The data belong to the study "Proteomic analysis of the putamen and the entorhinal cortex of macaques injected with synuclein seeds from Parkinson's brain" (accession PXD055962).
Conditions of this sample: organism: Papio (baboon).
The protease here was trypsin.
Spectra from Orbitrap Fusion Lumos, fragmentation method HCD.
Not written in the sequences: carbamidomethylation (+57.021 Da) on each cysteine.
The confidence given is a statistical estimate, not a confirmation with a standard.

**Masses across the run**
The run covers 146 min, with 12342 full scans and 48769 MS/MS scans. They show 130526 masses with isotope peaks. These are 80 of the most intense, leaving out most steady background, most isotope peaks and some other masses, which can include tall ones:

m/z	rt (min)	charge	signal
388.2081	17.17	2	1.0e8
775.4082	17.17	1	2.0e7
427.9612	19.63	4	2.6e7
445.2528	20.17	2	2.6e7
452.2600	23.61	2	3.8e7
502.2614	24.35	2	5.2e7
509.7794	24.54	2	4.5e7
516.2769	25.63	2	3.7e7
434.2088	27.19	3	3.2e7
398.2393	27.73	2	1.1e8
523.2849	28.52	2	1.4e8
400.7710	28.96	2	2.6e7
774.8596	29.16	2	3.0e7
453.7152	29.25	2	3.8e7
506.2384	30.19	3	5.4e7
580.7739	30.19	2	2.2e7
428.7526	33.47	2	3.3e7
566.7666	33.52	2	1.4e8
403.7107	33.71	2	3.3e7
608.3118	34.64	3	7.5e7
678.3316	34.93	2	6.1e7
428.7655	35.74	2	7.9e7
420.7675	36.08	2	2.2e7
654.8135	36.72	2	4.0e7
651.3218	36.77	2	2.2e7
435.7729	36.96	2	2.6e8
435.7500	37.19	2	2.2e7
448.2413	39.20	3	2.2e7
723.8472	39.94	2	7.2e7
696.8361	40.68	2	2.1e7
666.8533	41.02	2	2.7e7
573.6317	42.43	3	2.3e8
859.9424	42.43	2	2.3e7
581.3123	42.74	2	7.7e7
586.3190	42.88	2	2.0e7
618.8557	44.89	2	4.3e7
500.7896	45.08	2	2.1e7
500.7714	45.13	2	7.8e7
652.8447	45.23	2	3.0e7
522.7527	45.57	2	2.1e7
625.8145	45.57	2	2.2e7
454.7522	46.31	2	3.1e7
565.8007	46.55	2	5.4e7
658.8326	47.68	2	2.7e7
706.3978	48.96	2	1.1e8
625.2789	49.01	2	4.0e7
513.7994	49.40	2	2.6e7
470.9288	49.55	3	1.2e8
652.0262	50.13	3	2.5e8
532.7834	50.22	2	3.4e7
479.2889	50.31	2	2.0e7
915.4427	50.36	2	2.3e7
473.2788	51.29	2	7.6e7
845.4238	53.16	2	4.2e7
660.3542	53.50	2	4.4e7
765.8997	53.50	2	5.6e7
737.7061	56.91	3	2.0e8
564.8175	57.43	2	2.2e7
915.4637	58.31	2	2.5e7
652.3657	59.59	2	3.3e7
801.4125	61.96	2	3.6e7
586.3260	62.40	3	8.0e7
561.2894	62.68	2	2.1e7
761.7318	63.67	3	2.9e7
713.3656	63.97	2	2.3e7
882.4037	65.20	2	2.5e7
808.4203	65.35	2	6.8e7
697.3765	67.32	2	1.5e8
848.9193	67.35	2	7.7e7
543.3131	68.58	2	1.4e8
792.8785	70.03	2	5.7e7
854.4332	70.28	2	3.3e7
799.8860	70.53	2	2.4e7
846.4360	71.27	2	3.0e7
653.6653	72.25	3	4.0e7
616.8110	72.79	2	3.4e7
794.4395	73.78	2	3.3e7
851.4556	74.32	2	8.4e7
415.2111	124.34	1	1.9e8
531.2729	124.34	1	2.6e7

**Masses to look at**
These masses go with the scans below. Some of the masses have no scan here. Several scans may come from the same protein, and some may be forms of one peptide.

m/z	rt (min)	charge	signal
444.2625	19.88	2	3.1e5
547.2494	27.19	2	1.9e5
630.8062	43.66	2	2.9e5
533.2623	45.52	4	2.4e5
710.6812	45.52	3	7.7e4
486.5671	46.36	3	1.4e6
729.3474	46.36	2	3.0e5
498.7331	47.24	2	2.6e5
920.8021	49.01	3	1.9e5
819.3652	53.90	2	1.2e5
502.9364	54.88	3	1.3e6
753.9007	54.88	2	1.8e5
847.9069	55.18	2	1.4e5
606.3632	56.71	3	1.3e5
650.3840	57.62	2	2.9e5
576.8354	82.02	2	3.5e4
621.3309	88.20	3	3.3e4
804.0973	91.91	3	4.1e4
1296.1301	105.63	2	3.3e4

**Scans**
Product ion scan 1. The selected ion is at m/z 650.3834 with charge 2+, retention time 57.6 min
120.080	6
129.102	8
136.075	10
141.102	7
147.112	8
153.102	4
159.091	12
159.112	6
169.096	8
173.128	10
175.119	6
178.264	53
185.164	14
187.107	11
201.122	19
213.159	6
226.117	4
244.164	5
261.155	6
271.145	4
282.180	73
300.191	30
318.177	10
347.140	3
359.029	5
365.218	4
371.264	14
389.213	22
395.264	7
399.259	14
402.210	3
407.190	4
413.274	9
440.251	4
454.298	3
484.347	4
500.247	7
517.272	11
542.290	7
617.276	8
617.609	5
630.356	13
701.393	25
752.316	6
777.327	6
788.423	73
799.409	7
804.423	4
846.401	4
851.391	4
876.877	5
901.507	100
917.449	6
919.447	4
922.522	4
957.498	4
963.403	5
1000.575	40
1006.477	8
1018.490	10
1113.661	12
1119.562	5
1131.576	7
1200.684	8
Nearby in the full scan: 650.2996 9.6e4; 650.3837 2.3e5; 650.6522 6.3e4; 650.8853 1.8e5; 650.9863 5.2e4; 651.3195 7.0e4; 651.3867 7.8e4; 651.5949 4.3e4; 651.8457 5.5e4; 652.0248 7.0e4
Best candidate: VSLVLSALQAGNK
Assignment confidence: 0.99
Alternative assignments: none in contention
From: Talin 2 (A0A096NM98, Papio anubis)
Identified fragments:
120.080	6 unknown
129.102	8 y(1)-H2O
136.075	10 unknown
141.102	7 unknown
147.112	8 y(1)
153.102	4 unknown
159.091	12 unknown
159.112	6 a(2)
169.096	8 b(2)-H2O
173.128	10 internal SL-CO
175.119	6 unknown
178.264	53 unknown
185.164	14 internal LV-CO
187.107	11 b(2)
201.122	19 internal SL
213.159	6 internal LV
226.117	4 unknown
244.164	5 unknown
261.155	6 y(2)
271.145	4 unknown
282.180	73 b(3)-H2O
300.191	30 b(3)
318.177	10 y(3)
347.140	3 unknown
359.029	5 unknown
365.218	4 unknown
371.264	14 a(4)
389.213	22 y(4)
395.264	7 unknown
399.259	14 b(4)
402.210	3 unknown
407.190	4 unknown
413.274	9 internal SLVL
440.251	4 unknown
454.298	3 unknown
484.347	4 unknown
500.247	7 y(5)-NH3
517.272	11 y(5)
542.290	7 unknown
617.276	8 unknown
617.609	5 unknown
630.356	13 y(6)
701.393	25 y(7)
752.316	6 unknown
777.327	6 unknown
788.423	73 y(8)
799.409	7 unknown
804.423	4 unknown
846.401	4 unknown
851.391	4 unknown
876.877	5 unknown
901.507	100 y(9)
917.449	6 unknown
919.447	4 unknown
922.522	4 unknown
957.498	4 unknown
963.403	5 unknown
1000.575	40 y(10)
1006.477	8 unknown
1018.490	10 unknown
1113.661	12 y(11)
1119.562	5 unknown
1131.576	7 unknown
1200.684	8 y(12)

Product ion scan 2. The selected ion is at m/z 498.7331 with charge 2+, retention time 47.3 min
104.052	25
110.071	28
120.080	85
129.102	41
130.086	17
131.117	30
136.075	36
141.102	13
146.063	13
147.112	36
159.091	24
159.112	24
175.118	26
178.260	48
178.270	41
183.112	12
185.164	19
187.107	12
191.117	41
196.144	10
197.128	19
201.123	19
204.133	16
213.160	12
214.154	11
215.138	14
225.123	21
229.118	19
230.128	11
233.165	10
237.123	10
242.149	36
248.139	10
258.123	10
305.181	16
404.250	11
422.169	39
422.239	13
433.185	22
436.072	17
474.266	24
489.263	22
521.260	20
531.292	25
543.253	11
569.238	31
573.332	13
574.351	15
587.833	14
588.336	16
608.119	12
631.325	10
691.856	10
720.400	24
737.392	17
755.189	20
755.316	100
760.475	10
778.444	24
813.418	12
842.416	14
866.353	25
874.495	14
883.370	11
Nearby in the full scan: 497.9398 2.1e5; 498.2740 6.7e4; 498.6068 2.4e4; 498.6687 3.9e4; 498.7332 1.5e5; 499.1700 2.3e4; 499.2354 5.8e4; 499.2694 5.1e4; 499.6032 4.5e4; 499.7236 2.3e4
Best candidate: LQWFCDK
Assignment confidence: 0.99
Alternative assignments: none in contention
From: Leucine-rich PPR motif-containing protein, mitochondrial (LRPPRC, A0A096N260, Papio anubis)
Identified fragments:
104.052	25 unknown
110.071	28 unknown
120.080	85 imm F
129.102	41 y(1)-H2O
130.086	17 y(1)-NH3
131.117	30 unknown
136.075	36 unknown
141.102	13 unknown
146.063	13 unknown
147.112	36 y(1)
159.091	24 imm W
159.112	24 unknown
175.118	26 unknown
178.260	48 unknown
178.270	41 unknown
183.112	12 unknown
185.164	19 unknown
187.107	12 unknown
191.117	41 unknown
196.144	10 unknown
197.128	19 unknown
201.123	19 unknown
204.133	16 unknown
213.160	12 unknown
214.154	11 a(2)
215.138	14 unknown
225.123	21 b(2)-NH3
229.118	19 unknown
230.128	11 unknown
233.165	10 unknown
237.123	10 unknown
242.149	36 b(2)
248.139	10 unknown
258.123	10 unknown
305.181	16 unknown
404.250	11 unknown
422.169	39 y(3)
422.239	13 unknown
433.185	22 y(6)-H2O^2
436.072	17 unknown
474.266	24 unknown
489.263	22 unknown
521.260	20 unknown
531.292	25 unknown
543.253	11 unknown
569.238	31 y(4)
573.332	13 unknown
574.351	15 unknown
587.833	14 unknown
588.336	16 unknown
608.119	12 unknown
631.325	10 unknown
691.856	10 unknown
720.400	24 unknown
737.392	17 unknown
755.189	20 unknown
755.316	100 y(5)
760.475	10 unknown
778.444	24 unknown
813.418	12 unknown
842.416	14 unknown
866.353	25 y(6)-NH3
874.495	14 unknown
883.370	11 y(6)

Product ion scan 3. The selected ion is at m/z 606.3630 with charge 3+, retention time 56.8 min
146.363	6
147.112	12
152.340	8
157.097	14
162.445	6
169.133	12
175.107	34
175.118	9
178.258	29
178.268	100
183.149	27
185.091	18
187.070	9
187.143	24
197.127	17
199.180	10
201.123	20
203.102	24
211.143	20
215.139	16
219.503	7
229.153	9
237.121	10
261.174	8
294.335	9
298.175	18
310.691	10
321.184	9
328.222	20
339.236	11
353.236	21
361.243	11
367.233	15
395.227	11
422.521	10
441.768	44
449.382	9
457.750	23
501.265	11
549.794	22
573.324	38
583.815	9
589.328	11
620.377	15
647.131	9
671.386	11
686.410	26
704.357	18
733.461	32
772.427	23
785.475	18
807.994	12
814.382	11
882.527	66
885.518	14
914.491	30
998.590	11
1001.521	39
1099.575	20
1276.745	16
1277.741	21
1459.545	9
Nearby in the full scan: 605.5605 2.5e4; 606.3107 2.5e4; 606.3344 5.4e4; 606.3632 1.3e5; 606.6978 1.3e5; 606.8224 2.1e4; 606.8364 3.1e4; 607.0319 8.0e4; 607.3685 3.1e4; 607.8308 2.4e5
Best candidate: TTPLKPSPLPVIPDTIK
Assignment confidence: 0.99
Alternative assignments: none in contention
From: HECT-type E3 ubiquitin transferase (HUWE1, A0A096MYX9, Papio anubis)
Identified fragments:
146.363	6 unknown
147.112	12 y(1)
152.340	8 unknown
157.097	14 unknown
162.445	6 unknown
169.133	12 unknown
175.107	34 a(2)
175.118	9 unknown
178.258	29 unknown
178.268	100 unknown
183.149	27 unknown
185.091	18 b(2)-H2O
187.070	9 unknown
187.143	24 unknown
197.127	17 unknown
199.180	10 unknown
201.123	20 unknown
203.102	24 b(2)
211.143	20 unknown
215.139	16 unknown
219.503	7 unknown
229.153	9 unknown
237.121	10 unknown
261.174	8 unknown
294.335	9 unknown
298.175	18 internal SPL
310.691	10 b(6)-H2O^2
321.184	9 unknown
328.222	20 unknown
339.236	11 internal PLK
353.236	21 unknown
361.243	11 y(3)
367.233	15 unknown
395.227	11 b(4)-H2O
422.521	10 unknown
441.768	44 y(8)^2
449.382	9 unknown
457.750	23 unknown
501.265	11 unknown
549.794	22 unknown
573.324	38 y(5)
583.815	9 unknown
589.328	11 unknown
620.377	15 b(6)-H2O
647.131	9 unknown
671.386	11 unknown
686.410	26 y(6)
704.357	18 unknown
733.461	32 unknown
772.427	23 unknown
785.475	18 y(7)
807.994	12 y(15)^2
814.382	11 unknown
882.527	66 y(8)
885.518	14 unknown
914.491	30 unknown
998.590	11 unknown
1001.521	39 unknown
1099.575	20 unknown
1276.745	16 y(12)
1277.741	21 y(12) isotope
1459.545	9 unknown
Apparently also in the isolation window: TILLTLTGQPR (2+, m/z 606.87): y(1) 175.12 | b(2) 215.14 | b(3) 328.22 | y(6) 671.39 | y(7) 772.43 | y(8) 885.52 | y(9) 998.59

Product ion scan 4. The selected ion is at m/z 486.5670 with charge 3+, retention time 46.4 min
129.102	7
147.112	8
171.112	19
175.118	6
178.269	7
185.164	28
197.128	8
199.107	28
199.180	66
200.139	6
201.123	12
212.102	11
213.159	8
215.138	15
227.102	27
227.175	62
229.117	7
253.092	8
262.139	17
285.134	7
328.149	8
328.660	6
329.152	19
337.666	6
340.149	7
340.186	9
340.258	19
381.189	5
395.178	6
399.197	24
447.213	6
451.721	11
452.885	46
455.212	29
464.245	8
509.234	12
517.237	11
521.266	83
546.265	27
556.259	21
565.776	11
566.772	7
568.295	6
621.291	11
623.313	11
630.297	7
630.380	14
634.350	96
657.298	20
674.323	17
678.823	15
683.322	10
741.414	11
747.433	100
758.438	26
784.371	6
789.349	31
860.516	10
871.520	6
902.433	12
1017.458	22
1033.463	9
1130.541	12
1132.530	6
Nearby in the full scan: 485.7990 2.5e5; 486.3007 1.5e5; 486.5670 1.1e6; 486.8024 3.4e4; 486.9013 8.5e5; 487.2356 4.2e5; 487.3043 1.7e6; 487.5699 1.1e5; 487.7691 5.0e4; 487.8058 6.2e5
Best candidate: TPELDLDQFHDK
Assignment confidence: 0.99
Alternative assignments: none in contention
From: Calnexin (CANX, A0A096MNZ8, Papio anubis)
Identified fragments:
129.102	7 y(1)-H2O
147.112	8 y(1)
171.112	19 a(2)
175.118	6 unknown
178.269	7 unknown
185.164	28 unknown
197.128	8 unknown
199.107	28 b(2)
199.180	66 unknown
200.139	6 unknown
201.123	12 unknown
212.102	11 unknown
213.159	8 unknown
215.138	15 unknown
227.102	27 unknown
227.175	62 unknown
229.117	7 unknown
253.092	8 unknown
262.139	17 y(2)
285.134	7 unknown
328.149	8 b(3)
328.660	6 y(5)-H2O^2
329.152	19 y(5)-NH3^2
337.666	6 y(5)^2
340.149	7 unknown
340.186	9 internal PEL
340.258	19 unknown
381.189	5 y(3)-H2O
395.178	6 y(6)^2
399.197	24 y(3)
447.213	6 unknown
451.721	11 y(7)^2
452.885	46 y(11)^3
455.212	29 internal PELD
464.245	8 unknown
509.234	12 y(8)^2
517.237	11 unknown
521.266	83 unknown
546.265	27 y(4)
556.259	21 b(5)
565.776	11 y(9)^2
566.772	7 unknown
568.295	6 internal PELDL
621.291	11 y(10)-H2O^2
623.313	11 unknown
630.297	7 y(10)^2
630.380	14 unknown
634.350	96 unknown
657.298	20 y(5)-NH3
674.323	17 y(5)
678.823	15 y(11)^2
683.322	10 internal PELDLD
741.414	11 unknown
747.433	100 unknown
758.438	26 unknown
784.371	6 b(7)
789.349	31 y(6)
860.516	10 unknown
871.520	6 unknown
902.433	12 y(7)
1017.458	22 y(8)
1033.463	9 unknown
1130.541	12 y(9)
1132.530	6 unknown
Apparently also in the isolation window: LLIIGTTSR (2+, m/z 487.30): y(1) 175.12 | b(2) 227.18 | b(3) 340.26 | y(4) 464.25 | y(5) 521.27 | y(6) 634.35 | y(7) 747.43 | y(8) 860.52

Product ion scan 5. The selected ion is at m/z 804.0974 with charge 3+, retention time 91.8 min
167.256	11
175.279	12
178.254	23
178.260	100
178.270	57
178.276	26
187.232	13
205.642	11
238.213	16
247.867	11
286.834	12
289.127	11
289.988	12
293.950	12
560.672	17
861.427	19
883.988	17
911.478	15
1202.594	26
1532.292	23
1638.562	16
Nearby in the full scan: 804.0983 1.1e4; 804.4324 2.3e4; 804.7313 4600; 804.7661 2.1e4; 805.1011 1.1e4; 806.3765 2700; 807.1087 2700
Best candidate: TDLSNIPGLLAINQVLQEESQK
Assignment confidence: 0.60
Alternative assignments: none in contention
From: WD repeat-containing protein 44 (WDR44, A0A096N3Z5, Papio anubis), if the peptide is right
Identified fragments:
167.256	11 unknown
175.279	12 unknown
178.254	23 unknown
178.260	100 unknown
178.270	57 unknown
178.276	26 unknown
187.232	13 unknown
205.642	11 unknown
238.213	16 unknown
247.867	11 unknown
286.834	12 unknown
289.127	11 unknown
289.988	12 unknown
293.950	12 unknown
560.672	17 unknown
861.427	19 y(7)
883.988	17 y(16)^2
911.478	15 b(9)
1202.594	26 y(10)
1532.292	23 unknown
1638.562	16 unknown

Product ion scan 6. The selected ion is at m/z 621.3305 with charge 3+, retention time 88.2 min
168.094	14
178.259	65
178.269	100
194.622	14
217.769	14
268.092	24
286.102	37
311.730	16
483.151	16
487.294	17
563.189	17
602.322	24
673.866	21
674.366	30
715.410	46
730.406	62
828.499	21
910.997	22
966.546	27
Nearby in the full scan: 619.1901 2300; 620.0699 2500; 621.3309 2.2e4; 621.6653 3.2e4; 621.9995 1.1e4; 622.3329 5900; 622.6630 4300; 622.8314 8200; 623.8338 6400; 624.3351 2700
Best candidate: DSTVLSFFHILN(deam)GAALR
Assignment confidence: 0.90
Alternative assignments: none in contention
From: Leucine-rich PPR motif-containing protein, mitochondrial (LRPPRC, A0A096N260, Papio anubis)
Identified fragments:
168.094	14 unknown
178.259	65 unknown
178.269	100 unknown
194.622	14 unknown
217.769	14 unknown
268.092	24 unknown
286.102	37 b(3)-H2O
311.730	16 unknown
483.151	16 unknown
487.294	17 y(5)
563.189	17 unknown
602.322	24 y(6)
673.866	21 y(12)^2
674.366	30 y(12)^2 isotope
715.410	46 y(7)
730.406	62 y(13)^2
828.499	21 y(8)
910.997	22 unknown
966.546	27 unknown

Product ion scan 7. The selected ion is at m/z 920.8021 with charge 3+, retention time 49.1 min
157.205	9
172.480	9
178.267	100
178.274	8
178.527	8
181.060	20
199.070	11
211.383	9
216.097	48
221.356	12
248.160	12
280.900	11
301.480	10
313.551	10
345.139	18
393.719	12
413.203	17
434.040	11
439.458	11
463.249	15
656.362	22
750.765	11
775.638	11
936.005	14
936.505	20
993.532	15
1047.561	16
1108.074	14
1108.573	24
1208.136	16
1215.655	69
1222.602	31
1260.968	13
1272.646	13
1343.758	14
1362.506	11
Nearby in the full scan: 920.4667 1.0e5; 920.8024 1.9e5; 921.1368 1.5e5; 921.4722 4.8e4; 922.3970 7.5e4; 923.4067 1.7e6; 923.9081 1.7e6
Best candidate: SQESLTENPSETLKPAPSISSISQTK selected as M+1
Assignment confidence: 0.90
Alternative assignments: none in contention
From: Neurobeachin (NBEA, A0A8I5R649, Papio anubis)
Identified fragments:
157.205	9 unknown
172.480	9 unknown
178.267	100 unknown
178.274	8 unknown
178.527	8 unknown
181.060	20 unknown
199.070	11 b(2)-NH3
211.383	9 unknown
216.097	48 b(2)
221.356	12 unknown
248.160	12 y(2)
280.900	11 unknown
301.480	10 unknown
313.551	10 unknown
345.139	18 b(3)
393.719	12 unknown
413.203	17 unknown
434.040	11 unknown
439.458	11 unknown
463.249	15 y(4)
656.362	22 internal PSETLK
750.765	11 unknown
775.638	11 unknown
936.005	14 y(18)^2
936.505	20 y(18)^2 isotope
993.532	15 unknown
1047.561	16 y(10)
1108.074	14 y(21)^2
1108.573	24 y(21)^2 isotope
1208.136	16 y(23)^2
1215.655	69 y(12)
1222.602	31 unknown
1260.968	13 unknown
1272.646	13 y(24)^2
1343.758	14 y(13)
1362.506	11 unknown

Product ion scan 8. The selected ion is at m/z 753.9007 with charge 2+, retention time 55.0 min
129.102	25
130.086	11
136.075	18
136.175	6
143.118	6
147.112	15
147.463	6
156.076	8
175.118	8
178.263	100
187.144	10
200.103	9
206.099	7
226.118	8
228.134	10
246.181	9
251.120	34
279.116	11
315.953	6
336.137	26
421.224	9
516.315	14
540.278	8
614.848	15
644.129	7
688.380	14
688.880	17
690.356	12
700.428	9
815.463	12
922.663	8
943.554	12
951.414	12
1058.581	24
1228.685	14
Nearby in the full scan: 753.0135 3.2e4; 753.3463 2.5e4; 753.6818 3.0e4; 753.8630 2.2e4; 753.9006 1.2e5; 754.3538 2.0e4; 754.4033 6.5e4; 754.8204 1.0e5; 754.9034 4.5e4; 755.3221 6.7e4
Best candidate: MFGIDKDAIAQAVK
Assignment confidence: 0.99
Alternative assignments: none in contention
From: Transketolase (TKT, A0A2I3MAI1, Papio anubis)
Identified fragments:
129.102	25 y(1)-H2O
130.086	11 y(1)-NH3
136.075	18 unknown
136.175	6 unknown
143.118	6 unknown
147.112	15 y(1)
147.463	6 unknown
156.076	8 unknown
175.118	8 unknown
178.263	100 unknown
187.144	10 unknown
200.103	9 internal AQ
206.099	7 unknown
226.118	8 unknown
228.134	10 unknown
246.181	9 y(2)
251.120	34 a(2)
279.116	11 b(2)
315.953	6 unknown
336.137	26 b(3)
421.224	9 unknown
516.315	14 y(5)
540.278	8 unknown
614.848	15 y(12)^2
644.129	7 unknown
688.380	14 y(13)^2
688.880	17 y(13)^2 isotope
690.356	12 unknown
700.428	9 y(7)
815.463	12 y(8)
922.663	8 unknown
943.554	12 y(9)
951.414	12 unknown
1058.581	24 y(10)
1228.685	14 y(12)

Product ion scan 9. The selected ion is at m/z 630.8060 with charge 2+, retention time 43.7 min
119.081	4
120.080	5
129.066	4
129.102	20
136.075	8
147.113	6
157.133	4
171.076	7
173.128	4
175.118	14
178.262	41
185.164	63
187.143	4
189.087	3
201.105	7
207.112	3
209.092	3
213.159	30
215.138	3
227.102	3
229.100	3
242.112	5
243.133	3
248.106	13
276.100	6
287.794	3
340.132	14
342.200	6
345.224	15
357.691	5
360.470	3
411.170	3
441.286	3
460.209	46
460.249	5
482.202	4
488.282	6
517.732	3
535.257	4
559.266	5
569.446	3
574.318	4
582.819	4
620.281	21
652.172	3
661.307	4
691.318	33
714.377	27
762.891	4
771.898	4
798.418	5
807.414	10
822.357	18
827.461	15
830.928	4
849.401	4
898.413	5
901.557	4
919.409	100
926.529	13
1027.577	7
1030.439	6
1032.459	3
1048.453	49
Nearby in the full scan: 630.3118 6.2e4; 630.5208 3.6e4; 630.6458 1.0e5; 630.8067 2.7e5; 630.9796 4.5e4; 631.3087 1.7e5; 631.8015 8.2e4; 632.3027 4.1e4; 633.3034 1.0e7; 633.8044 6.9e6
Best candidate: VIEPMACDGLR
Assignment confidence: 0.99
Alternative assignments: none in contention
From: Calcium-transporting ATPase (ATP2B4, A0A096MSR2, Papio anubis)
Identified fragments:
119.081	4 unknown
120.080	5 unknown
129.066	4 unknown
129.102	20 unknown
136.075	8 unknown
147.113	6 unknown
157.133	4 unknown
171.076	7 unknown
173.128	4 unknown
175.118	14 y(1)
178.262	41 unknown
185.164	63 a(2)
187.143	4 unknown
189.087	3 unknown
201.105	7 internal PM-CO
207.112	3 unknown
209.092	3 internal EP-H2O
213.159	30 b(2)
215.138	3 internal IE-CO
227.102	3 internal EP
229.100	3 internal PM
242.112	5 unknown
243.133	3 internal IE
248.106	13 unknown
276.100	6 unknown
287.794	3 unknown
340.132	14 unknown
342.200	6 b(3)
345.224	15 y(3)
357.691	5 unknown
360.470	3 unknown
411.170	3 unknown
441.286	3 unknown
460.209	46 y(8)^2
460.249	5 y(4)
482.202	4 unknown
488.282	6 unknown
517.732	3 unknown
535.257	4 unknown
559.266	5 unknown
569.446	3 unknown
574.318	4 unknown
582.819	4 unknown
620.281	21 y(5)
652.172	3 unknown
661.307	4 unknown
691.318	33 y(6)
714.377	27 unknown
762.891	4 unknown
771.898	4 unknown
798.418	5 unknown
807.414	10 unknown
822.357	18 y(7)
827.461	15 unknown
830.928	4 unknown
849.401	4 unknown
898.413	5 unknown
901.557	4 unknown
919.409	100 y(8)
926.529	13 unknown
1027.577	7 unknown
1030.439	6 y(9)-H2O
1032.459	3 unknown
1048.453	49 y(9)

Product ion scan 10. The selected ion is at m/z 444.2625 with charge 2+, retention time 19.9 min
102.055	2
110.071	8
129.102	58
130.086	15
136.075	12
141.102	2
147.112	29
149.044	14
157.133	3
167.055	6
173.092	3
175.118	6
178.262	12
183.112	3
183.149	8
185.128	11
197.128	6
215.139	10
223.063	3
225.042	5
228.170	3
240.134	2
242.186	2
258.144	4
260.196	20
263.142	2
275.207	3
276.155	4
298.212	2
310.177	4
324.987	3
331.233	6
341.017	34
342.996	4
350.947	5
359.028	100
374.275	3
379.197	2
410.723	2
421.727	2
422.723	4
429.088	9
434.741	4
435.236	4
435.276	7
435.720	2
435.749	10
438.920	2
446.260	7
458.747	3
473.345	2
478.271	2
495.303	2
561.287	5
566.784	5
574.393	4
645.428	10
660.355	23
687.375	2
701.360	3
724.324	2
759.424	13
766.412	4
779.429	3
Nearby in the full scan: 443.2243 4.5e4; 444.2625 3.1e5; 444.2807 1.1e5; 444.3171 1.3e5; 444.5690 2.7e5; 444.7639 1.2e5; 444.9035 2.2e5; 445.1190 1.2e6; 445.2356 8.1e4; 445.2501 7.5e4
Best candidate: KVVDGLEK
Assignment confidence: 0.99
Alternative assignments: none in contention
From: Catechol O-methyltransferase (COMT, A0A096NUJ8, Papio anubis)
Identified fragments:
102.055	2 imm E
110.071	8 unknown
129.102	58 y(1)-H2O
130.086	15 y(1)-NH3
136.075	12 unknown
141.102	2 unknown
147.112	29 y(1)
149.044	14 unknown
157.133	3 unknown
167.055	6 unknown
173.092	3 unknown
175.118	6 unknown
178.262	12 unknown
183.112	3 unknown
183.149	8 unknown
185.128	11 unknown
197.128	6 unknown
215.139	10 unknown
223.063	3 unknown
225.042	5 unknown
228.170	3 b(2)
240.134	2 unknown
242.186	2 unknown
258.144	4 y(2)-H2O
260.196	20 unknown
263.142	2 unknown
275.207	3 unknown
276.155	4 y(2)
298.212	2 unknown
310.177	4 unknown
324.987	3 unknown
331.233	6 unknown
341.017	34 unknown
342.996	4 unknown
350.947	5 unknown
359.028	100 unknown
374.275	3 unknown
379.197	2 unknown
410.723	2 unknown
421.727	2 unknown
422.723	4 unknown
429.088	9 unknown
434.741	4 unknown
435.236	4 unknown
435.276	7 unknown
435.720	2 unknown
435.749	10 parent-NH3^2
438.920	2 unknown
446.260	7 y(4)
458.747	3 unknown
473.345	2 unknown
478.271	2 unknown
495.303	2 unknown
561.287	5 y(5)
566.784	5 unknown
574.393	4 unknown
645.428	10 unknown
660.355	23 y(6)
687.375	2 unknown
701.360	3 unknown
724.324	2 unknown
759.424	13 y(7)
766.412	4 unknown
779.429	3 unknown

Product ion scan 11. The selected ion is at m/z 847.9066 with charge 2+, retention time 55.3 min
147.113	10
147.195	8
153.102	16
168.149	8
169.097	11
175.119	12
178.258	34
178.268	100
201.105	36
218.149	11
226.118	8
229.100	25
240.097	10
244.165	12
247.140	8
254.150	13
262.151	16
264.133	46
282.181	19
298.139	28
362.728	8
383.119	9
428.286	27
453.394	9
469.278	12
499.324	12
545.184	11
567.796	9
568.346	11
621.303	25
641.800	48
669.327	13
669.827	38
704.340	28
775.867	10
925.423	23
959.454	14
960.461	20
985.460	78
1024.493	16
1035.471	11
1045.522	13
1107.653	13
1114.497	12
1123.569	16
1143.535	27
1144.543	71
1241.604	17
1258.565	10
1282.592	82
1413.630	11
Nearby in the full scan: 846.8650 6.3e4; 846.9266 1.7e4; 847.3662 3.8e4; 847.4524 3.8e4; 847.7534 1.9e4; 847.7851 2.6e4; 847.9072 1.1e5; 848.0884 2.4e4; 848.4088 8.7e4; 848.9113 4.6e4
Best candidate: LAPMPAEPFDNTTYK
Assignment confidence: 0.90
Alternative assignments: none in contention
From: NADH:ubiquinone oxidoreductase subunit V3 (NDUFV3, A0A096NIR7, Papio anubis)
Identified fragments:
147.113	10 y(1)
147.195	8 unknown
153.102	16 unknown
168.149	8 unknown
169.097	11 unknown
175.119	12 unknown
178.258	34 unknown
178.268	100 unknown
201.105	36 unknown
218.149	11 unknown
226.118	8 unknown
229.100	25 unknown
240.097	10 unknown
244.165	12 unknown
247.140	8 unknown
254.150	13 unknown
262.151	16 unknown
264.133	46 unknown
282.181	19 b(3)
298.139	28 internal PAE
362.728	8 unknown
383.119	9 unknown
428.286	27 unknown
453.394	9 unknown
469.278	12 unknown
499.324	12 unknown
545.184	11 unknown
567.796	9 unknown
568.346	11 unknown
621.303	25 unknown
641.800	48 y(11)^2
669.327	13 unknown
669.827	38 unknown
704.340	28 unknown
775.867	10 unknown
925.423	23 unknown
959.454	14 unknown
960.461	20 unknown
985.460	78 y(8)
1024.493	16 unknown
1035.471	11 unknown
1045.522	13 unknown
1107.653	13 unknown
1114.497	12 y(9)
1123.569	16 unknown
1143.535	27 unknown
1144.543	71 unknown
1241.604	17 unknown
1258.565	10 unknown
1282.592	82 y(11)
1413.630	11 y(12)

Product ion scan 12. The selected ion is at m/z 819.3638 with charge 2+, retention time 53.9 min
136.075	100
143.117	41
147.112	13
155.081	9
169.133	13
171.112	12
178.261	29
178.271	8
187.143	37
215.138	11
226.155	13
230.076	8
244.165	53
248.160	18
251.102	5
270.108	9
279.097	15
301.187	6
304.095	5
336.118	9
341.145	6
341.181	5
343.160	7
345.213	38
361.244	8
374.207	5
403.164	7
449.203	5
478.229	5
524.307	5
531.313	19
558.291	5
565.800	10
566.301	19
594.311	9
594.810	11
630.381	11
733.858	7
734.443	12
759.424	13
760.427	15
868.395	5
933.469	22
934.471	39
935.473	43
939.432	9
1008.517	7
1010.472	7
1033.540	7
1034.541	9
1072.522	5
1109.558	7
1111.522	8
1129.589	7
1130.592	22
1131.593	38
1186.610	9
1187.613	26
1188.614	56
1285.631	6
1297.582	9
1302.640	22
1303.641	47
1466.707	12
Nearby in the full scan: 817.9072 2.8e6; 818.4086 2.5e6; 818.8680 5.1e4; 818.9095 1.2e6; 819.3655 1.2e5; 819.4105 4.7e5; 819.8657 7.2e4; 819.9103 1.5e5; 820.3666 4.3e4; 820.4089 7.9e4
Best candidate: DPGADATAAYQELCR
Assignment confidence: 0.90
Alternative assignments: none in contention
From: Protein tyrosine phosphatase receptor type N2 (PTPRN2, A0A096NDS6, Papio anubis)
Identified fragments:
136.075	100 imm Y
143.117	41 unknown
147.112	13 unknown
155.081	9 unknown
169.133	13 unknown
171.112	12 unknown
178.261	29 unknown
178.271	8 unknown
187.143	37 unknown
215.138	11 unknown
226.155	13 unknown
230.076	8 unknown
244.165	53 unknown
248.160	18 unknown
251.102	5 unknown
270.108	9 b(3)
279.097	15 unknown
301.187	6 unknown
304.095	5 unknown
336.118	9 unknown
341.145	6 b(4)
341.181	5 unknown
343.160	7 unknown
345.213	38 unknown
361.244	8 unknown
374.207	5 unknown
403.164	7 unknown
449.203	5 unknown
478.229	5 unknown
524.307	5 unknown
531.313	19 unknown
558.291	5 unknown
565.800	10 unknown
566.301	19 unknown
594.311	9 unknown
594.810	11 unknown
630.381	11 unknown
733.858	7 unknown
734.443	12 unknown
759.424	13 unknown
760.427	15 unknown
868.395	5 y(6)
933.469	22 unknown
934.471	39 unknown
935.473	43 unknown
939.432	9 y(7)
1008.517	7 unknown
1010.472	7 y(8)
1033.540	7 unknown
1034.541	9 unknown
1072.522	5 unknown
1109.558	7 unknown
1111.522	8 y(9)
1129.589	7 unknown
1130.592	22 unknown
1131.593	38 unknown
1186.610	9 unknown
1187.613	26 unknown
1188.614	56 unknown
1285.631	6 unknown
1297.582	9 y(11)
1302.640	22 unknown
1303.641	47 unknown
1466.707	12 unknown

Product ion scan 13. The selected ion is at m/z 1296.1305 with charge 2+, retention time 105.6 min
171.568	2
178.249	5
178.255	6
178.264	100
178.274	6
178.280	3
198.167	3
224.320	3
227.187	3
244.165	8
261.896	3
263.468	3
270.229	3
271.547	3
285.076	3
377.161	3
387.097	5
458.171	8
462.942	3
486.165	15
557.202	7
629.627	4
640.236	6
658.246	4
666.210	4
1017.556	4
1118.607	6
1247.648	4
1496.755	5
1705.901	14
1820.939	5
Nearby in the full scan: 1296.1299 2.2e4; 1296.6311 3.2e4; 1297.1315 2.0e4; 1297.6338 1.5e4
Best candidate: unidentified

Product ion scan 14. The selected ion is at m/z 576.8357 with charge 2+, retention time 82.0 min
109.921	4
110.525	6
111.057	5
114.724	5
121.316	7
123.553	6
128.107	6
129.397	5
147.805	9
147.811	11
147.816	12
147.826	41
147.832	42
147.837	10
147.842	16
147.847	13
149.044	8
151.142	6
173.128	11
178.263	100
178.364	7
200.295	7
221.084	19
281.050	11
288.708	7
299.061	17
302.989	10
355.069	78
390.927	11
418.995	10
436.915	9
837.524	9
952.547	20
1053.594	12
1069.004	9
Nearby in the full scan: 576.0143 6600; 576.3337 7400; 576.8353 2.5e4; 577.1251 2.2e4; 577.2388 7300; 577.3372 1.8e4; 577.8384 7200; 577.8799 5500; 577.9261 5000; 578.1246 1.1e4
Best candidate: VTDFLFLLGK
Assignment confidence: 0.90
Alternative assignments: none in contention
From: Choline transporter-like protein 2 (SLC44A2, A0A0A0MUD5, Papio anubis)
Identified fragments:
109.921	4 unknown
110.525	6 unknown
111.057	5 unknown
114.724	5 unknown
121.316	7 unknown
123.553	6 unknown
128.107	6 unknown
129.397	5 unknown
147.805	9 unknown
147.811	11 unknown
147.816	12 unknown
147.826	41 unknown
147.832	42 unknown
147.837	10 unknown
147.842	16 unknown
147.847	13 unknown
149.044	8 unknown
151.142	6 unknown
173.128	11 a(2)
178.263	100 unknown
178.364	7 unknown
200.295	7 unknown
221.084	19 unknown
281.050	11 unknown
288.708	7 unknown
299.061	17 unknown
302.989	10 unknown
355.069	78 unknown
390.927	11 unknown
418.995	10 unknown
436.915	9 unknown
837.524	9 y(7)
952.547	20 y(8)
1053.594	12 y(9)
1069.004	9 unknown

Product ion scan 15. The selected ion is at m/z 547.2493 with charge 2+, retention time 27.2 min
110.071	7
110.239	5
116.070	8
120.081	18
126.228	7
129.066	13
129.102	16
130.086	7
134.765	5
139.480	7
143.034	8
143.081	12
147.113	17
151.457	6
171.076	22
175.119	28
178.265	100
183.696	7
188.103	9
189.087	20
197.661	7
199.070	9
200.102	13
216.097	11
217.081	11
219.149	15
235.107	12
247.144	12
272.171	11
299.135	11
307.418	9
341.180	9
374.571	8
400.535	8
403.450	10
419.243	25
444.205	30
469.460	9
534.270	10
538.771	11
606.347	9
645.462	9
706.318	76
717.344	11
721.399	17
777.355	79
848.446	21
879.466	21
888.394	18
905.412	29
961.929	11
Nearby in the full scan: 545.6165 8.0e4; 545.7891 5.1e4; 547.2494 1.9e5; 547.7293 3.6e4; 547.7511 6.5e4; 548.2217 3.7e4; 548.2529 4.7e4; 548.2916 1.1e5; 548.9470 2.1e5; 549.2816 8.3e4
Best candidate: STQAGDDLMR
Assignment confidence: 0.99
Alternative assignments: none in contention
From: Growth arrest-specific protein 7 (GAS7, A0A2I3MEC7, Papio anubis)
Identified fragments:
110.071	7 unknown
110.239	5 unknown
116.070	8 unknown
120.081	18 unknown
126.228	7 unknown
129.066	13 internal AG
129.102	16 unknown
130.086	7 unknown
134.765	5 unknown
139.480	7 unknown
143.034	8 unknown
143.081	12 unknown
147.113	17 unknown
151.457	6 unknown
171.076	22 b(2)-H2O
175.119	28 y(1)
178.265	100 unknown
183.696	7 unknown
188.103	9 unknown
189.087	20 b(2)
197.661	7 unknown
199.070	9 unknown
200.102	13 internal QA
216.097	11 unknown
217.081	11 unknown
219.149	15 unknown
235.107	12 unknown
247.144	12 unknown
272.171	11 unknown
299.135	11 b(3)-H2O
307.418	9 unknown
341.180	9 unknown
374.571	8 unknown
400.535	8 unknown
403.450	10 unknown
419.243	25 y(3)
444.205	30 y(8)-H2O^2
469.460	9 unknown
534.270	10 y(4)
538.771	11 unknown
606.347	9 unknown
645.462	9 unknown
706.318	76 y(6)
717.344	11 unknown
721.399	17 unknown
777.355	79 y(7)
848.446	21 unknown
879.466	21 unknown
888.394	18 y(8)-NH3
905.412	29 y(8)
961.929	11 unknown

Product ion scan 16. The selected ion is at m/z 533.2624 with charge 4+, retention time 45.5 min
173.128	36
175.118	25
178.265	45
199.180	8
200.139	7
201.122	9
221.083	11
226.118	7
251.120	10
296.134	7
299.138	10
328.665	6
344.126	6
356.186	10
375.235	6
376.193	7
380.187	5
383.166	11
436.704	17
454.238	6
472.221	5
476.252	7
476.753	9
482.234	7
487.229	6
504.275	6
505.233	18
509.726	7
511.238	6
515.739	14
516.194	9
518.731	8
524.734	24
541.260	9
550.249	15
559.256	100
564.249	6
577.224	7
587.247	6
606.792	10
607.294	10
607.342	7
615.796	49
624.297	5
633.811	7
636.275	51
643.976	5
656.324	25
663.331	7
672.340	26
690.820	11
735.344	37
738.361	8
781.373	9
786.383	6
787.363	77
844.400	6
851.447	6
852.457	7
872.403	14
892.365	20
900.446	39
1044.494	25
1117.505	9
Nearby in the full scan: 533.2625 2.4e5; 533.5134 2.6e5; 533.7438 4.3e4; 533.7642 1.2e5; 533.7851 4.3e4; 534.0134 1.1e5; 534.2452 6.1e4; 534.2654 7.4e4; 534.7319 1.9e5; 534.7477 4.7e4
Best candidate: SLDKDPMLLSGTHVMEGSGR
Assignment confidence: 0.99
Alternative assignments: none in contention
From: Calcium-transporting ATPase (ATP2B4, A0A096MSR2, Papio anubis)
Identified fragments:
173.128	36 a(2)
175.118	25 y(1)
178.265	45 unknown
199.180	8 unknown
200.139	7 unknown
201.122	9 b(2)
221.083	11 unknown
226.118	7 unknown
251.120	10 unknown
296.134	7 internal GTH
299.138	10 unknown
328.665	6 b(6)^2
344.126	6 internal DPM
356.186	10 unknown
375.235	6 unknown
376.193	7 y(4)
380.187	5 unknown
383.166	11 internal SGTH
436.704	17 y(8)^2
454.238	6 unknown
472.221	5 internal KDPM
476.252	7 unknown
476.753	9 unknown
482.234	7 unknown
487.229	6 y(9)^2
504.275	6 unknown
505.233	18 y(5)
509.726	7 unknown
511.238	6 unknown
515.739	14 y(10)^2
516.194	9 unknown
518.731	8 unknown
524.734	24 unknown
541.260	9 b(5)-H2O
550.249	15 y(11)-H2O^2
559.256	100 y(11)^2
564.249	6 unknown
577.224	7 unknown
587.247	6 unknown
606.792	10 y(12)-H2O^2
607.294	10 y(12)-H2O^2 isotope
607.342	7 unknown
615.796	49 y(12)^2
624.297	5 unknown
633.811	7 unknown
636.275	51 y(6)
643.976	5 y(18)^3
656.324	25 b(6)
663.331	7 y(13)-H2O^2
672.340	26 y(13)^2
690.820	11 unknown
735.344	37 y(7)
738.361	8 unknown
781.373	9 unknown
786.383	6 y(15)^2
787.363	77 b(7)
844.400	6 unknown
851.447	6 unknown
852.457	7 unknown
872.403	14 y(8)
892.365	20 unknown
900.446	39 b(8)
1044.494	25 unknown
1117.505	9 y(11)

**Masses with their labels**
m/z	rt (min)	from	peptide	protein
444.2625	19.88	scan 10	KVVDGLEK	COMT
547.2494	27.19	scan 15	STQAGDDLMR	GAS7
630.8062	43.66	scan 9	VIEPMACDGLR	ATP2B4
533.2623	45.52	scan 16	SLDKDPMLLSGTHVMEGSGR	ATP2B4
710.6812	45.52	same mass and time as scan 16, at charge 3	SLDKDPMLLSGTHVMEGSGR	ATP2B4
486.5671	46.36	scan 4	TPELDLDQFHDK	CANX
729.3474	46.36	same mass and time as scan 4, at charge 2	TPELDLDQFHDK	CANX
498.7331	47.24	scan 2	LQWFCDK	LRPPRC
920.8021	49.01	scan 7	SQESLTENPSETLKPAPSISSISQTK selected as M+1	NBEA
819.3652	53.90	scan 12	DPGADATAAYQELCR	PTPRN2
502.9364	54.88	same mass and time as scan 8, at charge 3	MFGIDKDAIAQAVK	TKT
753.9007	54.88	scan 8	MFGIDKDAIAQAVK	TKT
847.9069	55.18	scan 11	LAPMPAEPFDNTTYK	NDUFV3
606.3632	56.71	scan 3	TTPLKPSPLPVIPDTIK	HUWE1
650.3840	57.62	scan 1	VSLVLSALQAGNK	Talin 2 (A0A096NM98)
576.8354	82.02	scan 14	VTDFLFLLGK	SLC44A2
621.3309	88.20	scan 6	DSTVLSFFHILN(deam)GAALR	LRPPRC
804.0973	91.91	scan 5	TDLSNIPGLLAINQVLQEESQK (uncertain)	WDR44, if the peptide is right
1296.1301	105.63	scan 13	no label	-

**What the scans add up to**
- Scans 2 and 6: 2 peptides of Leucine-rich PPR motif-containing protein, mitochondrial (LRPPRC, A0A096N260, Papio anubis). These scans cover residues 847-863 and 987-993 of its 1461 residues.
- Scans 9 and 16: 2 peptides of Calcium-transporting ATPase (ATP2B4, A0A096MSR2, Papio anubis). These scans cover residues 249-268 and 626-636 of its 1170 residues.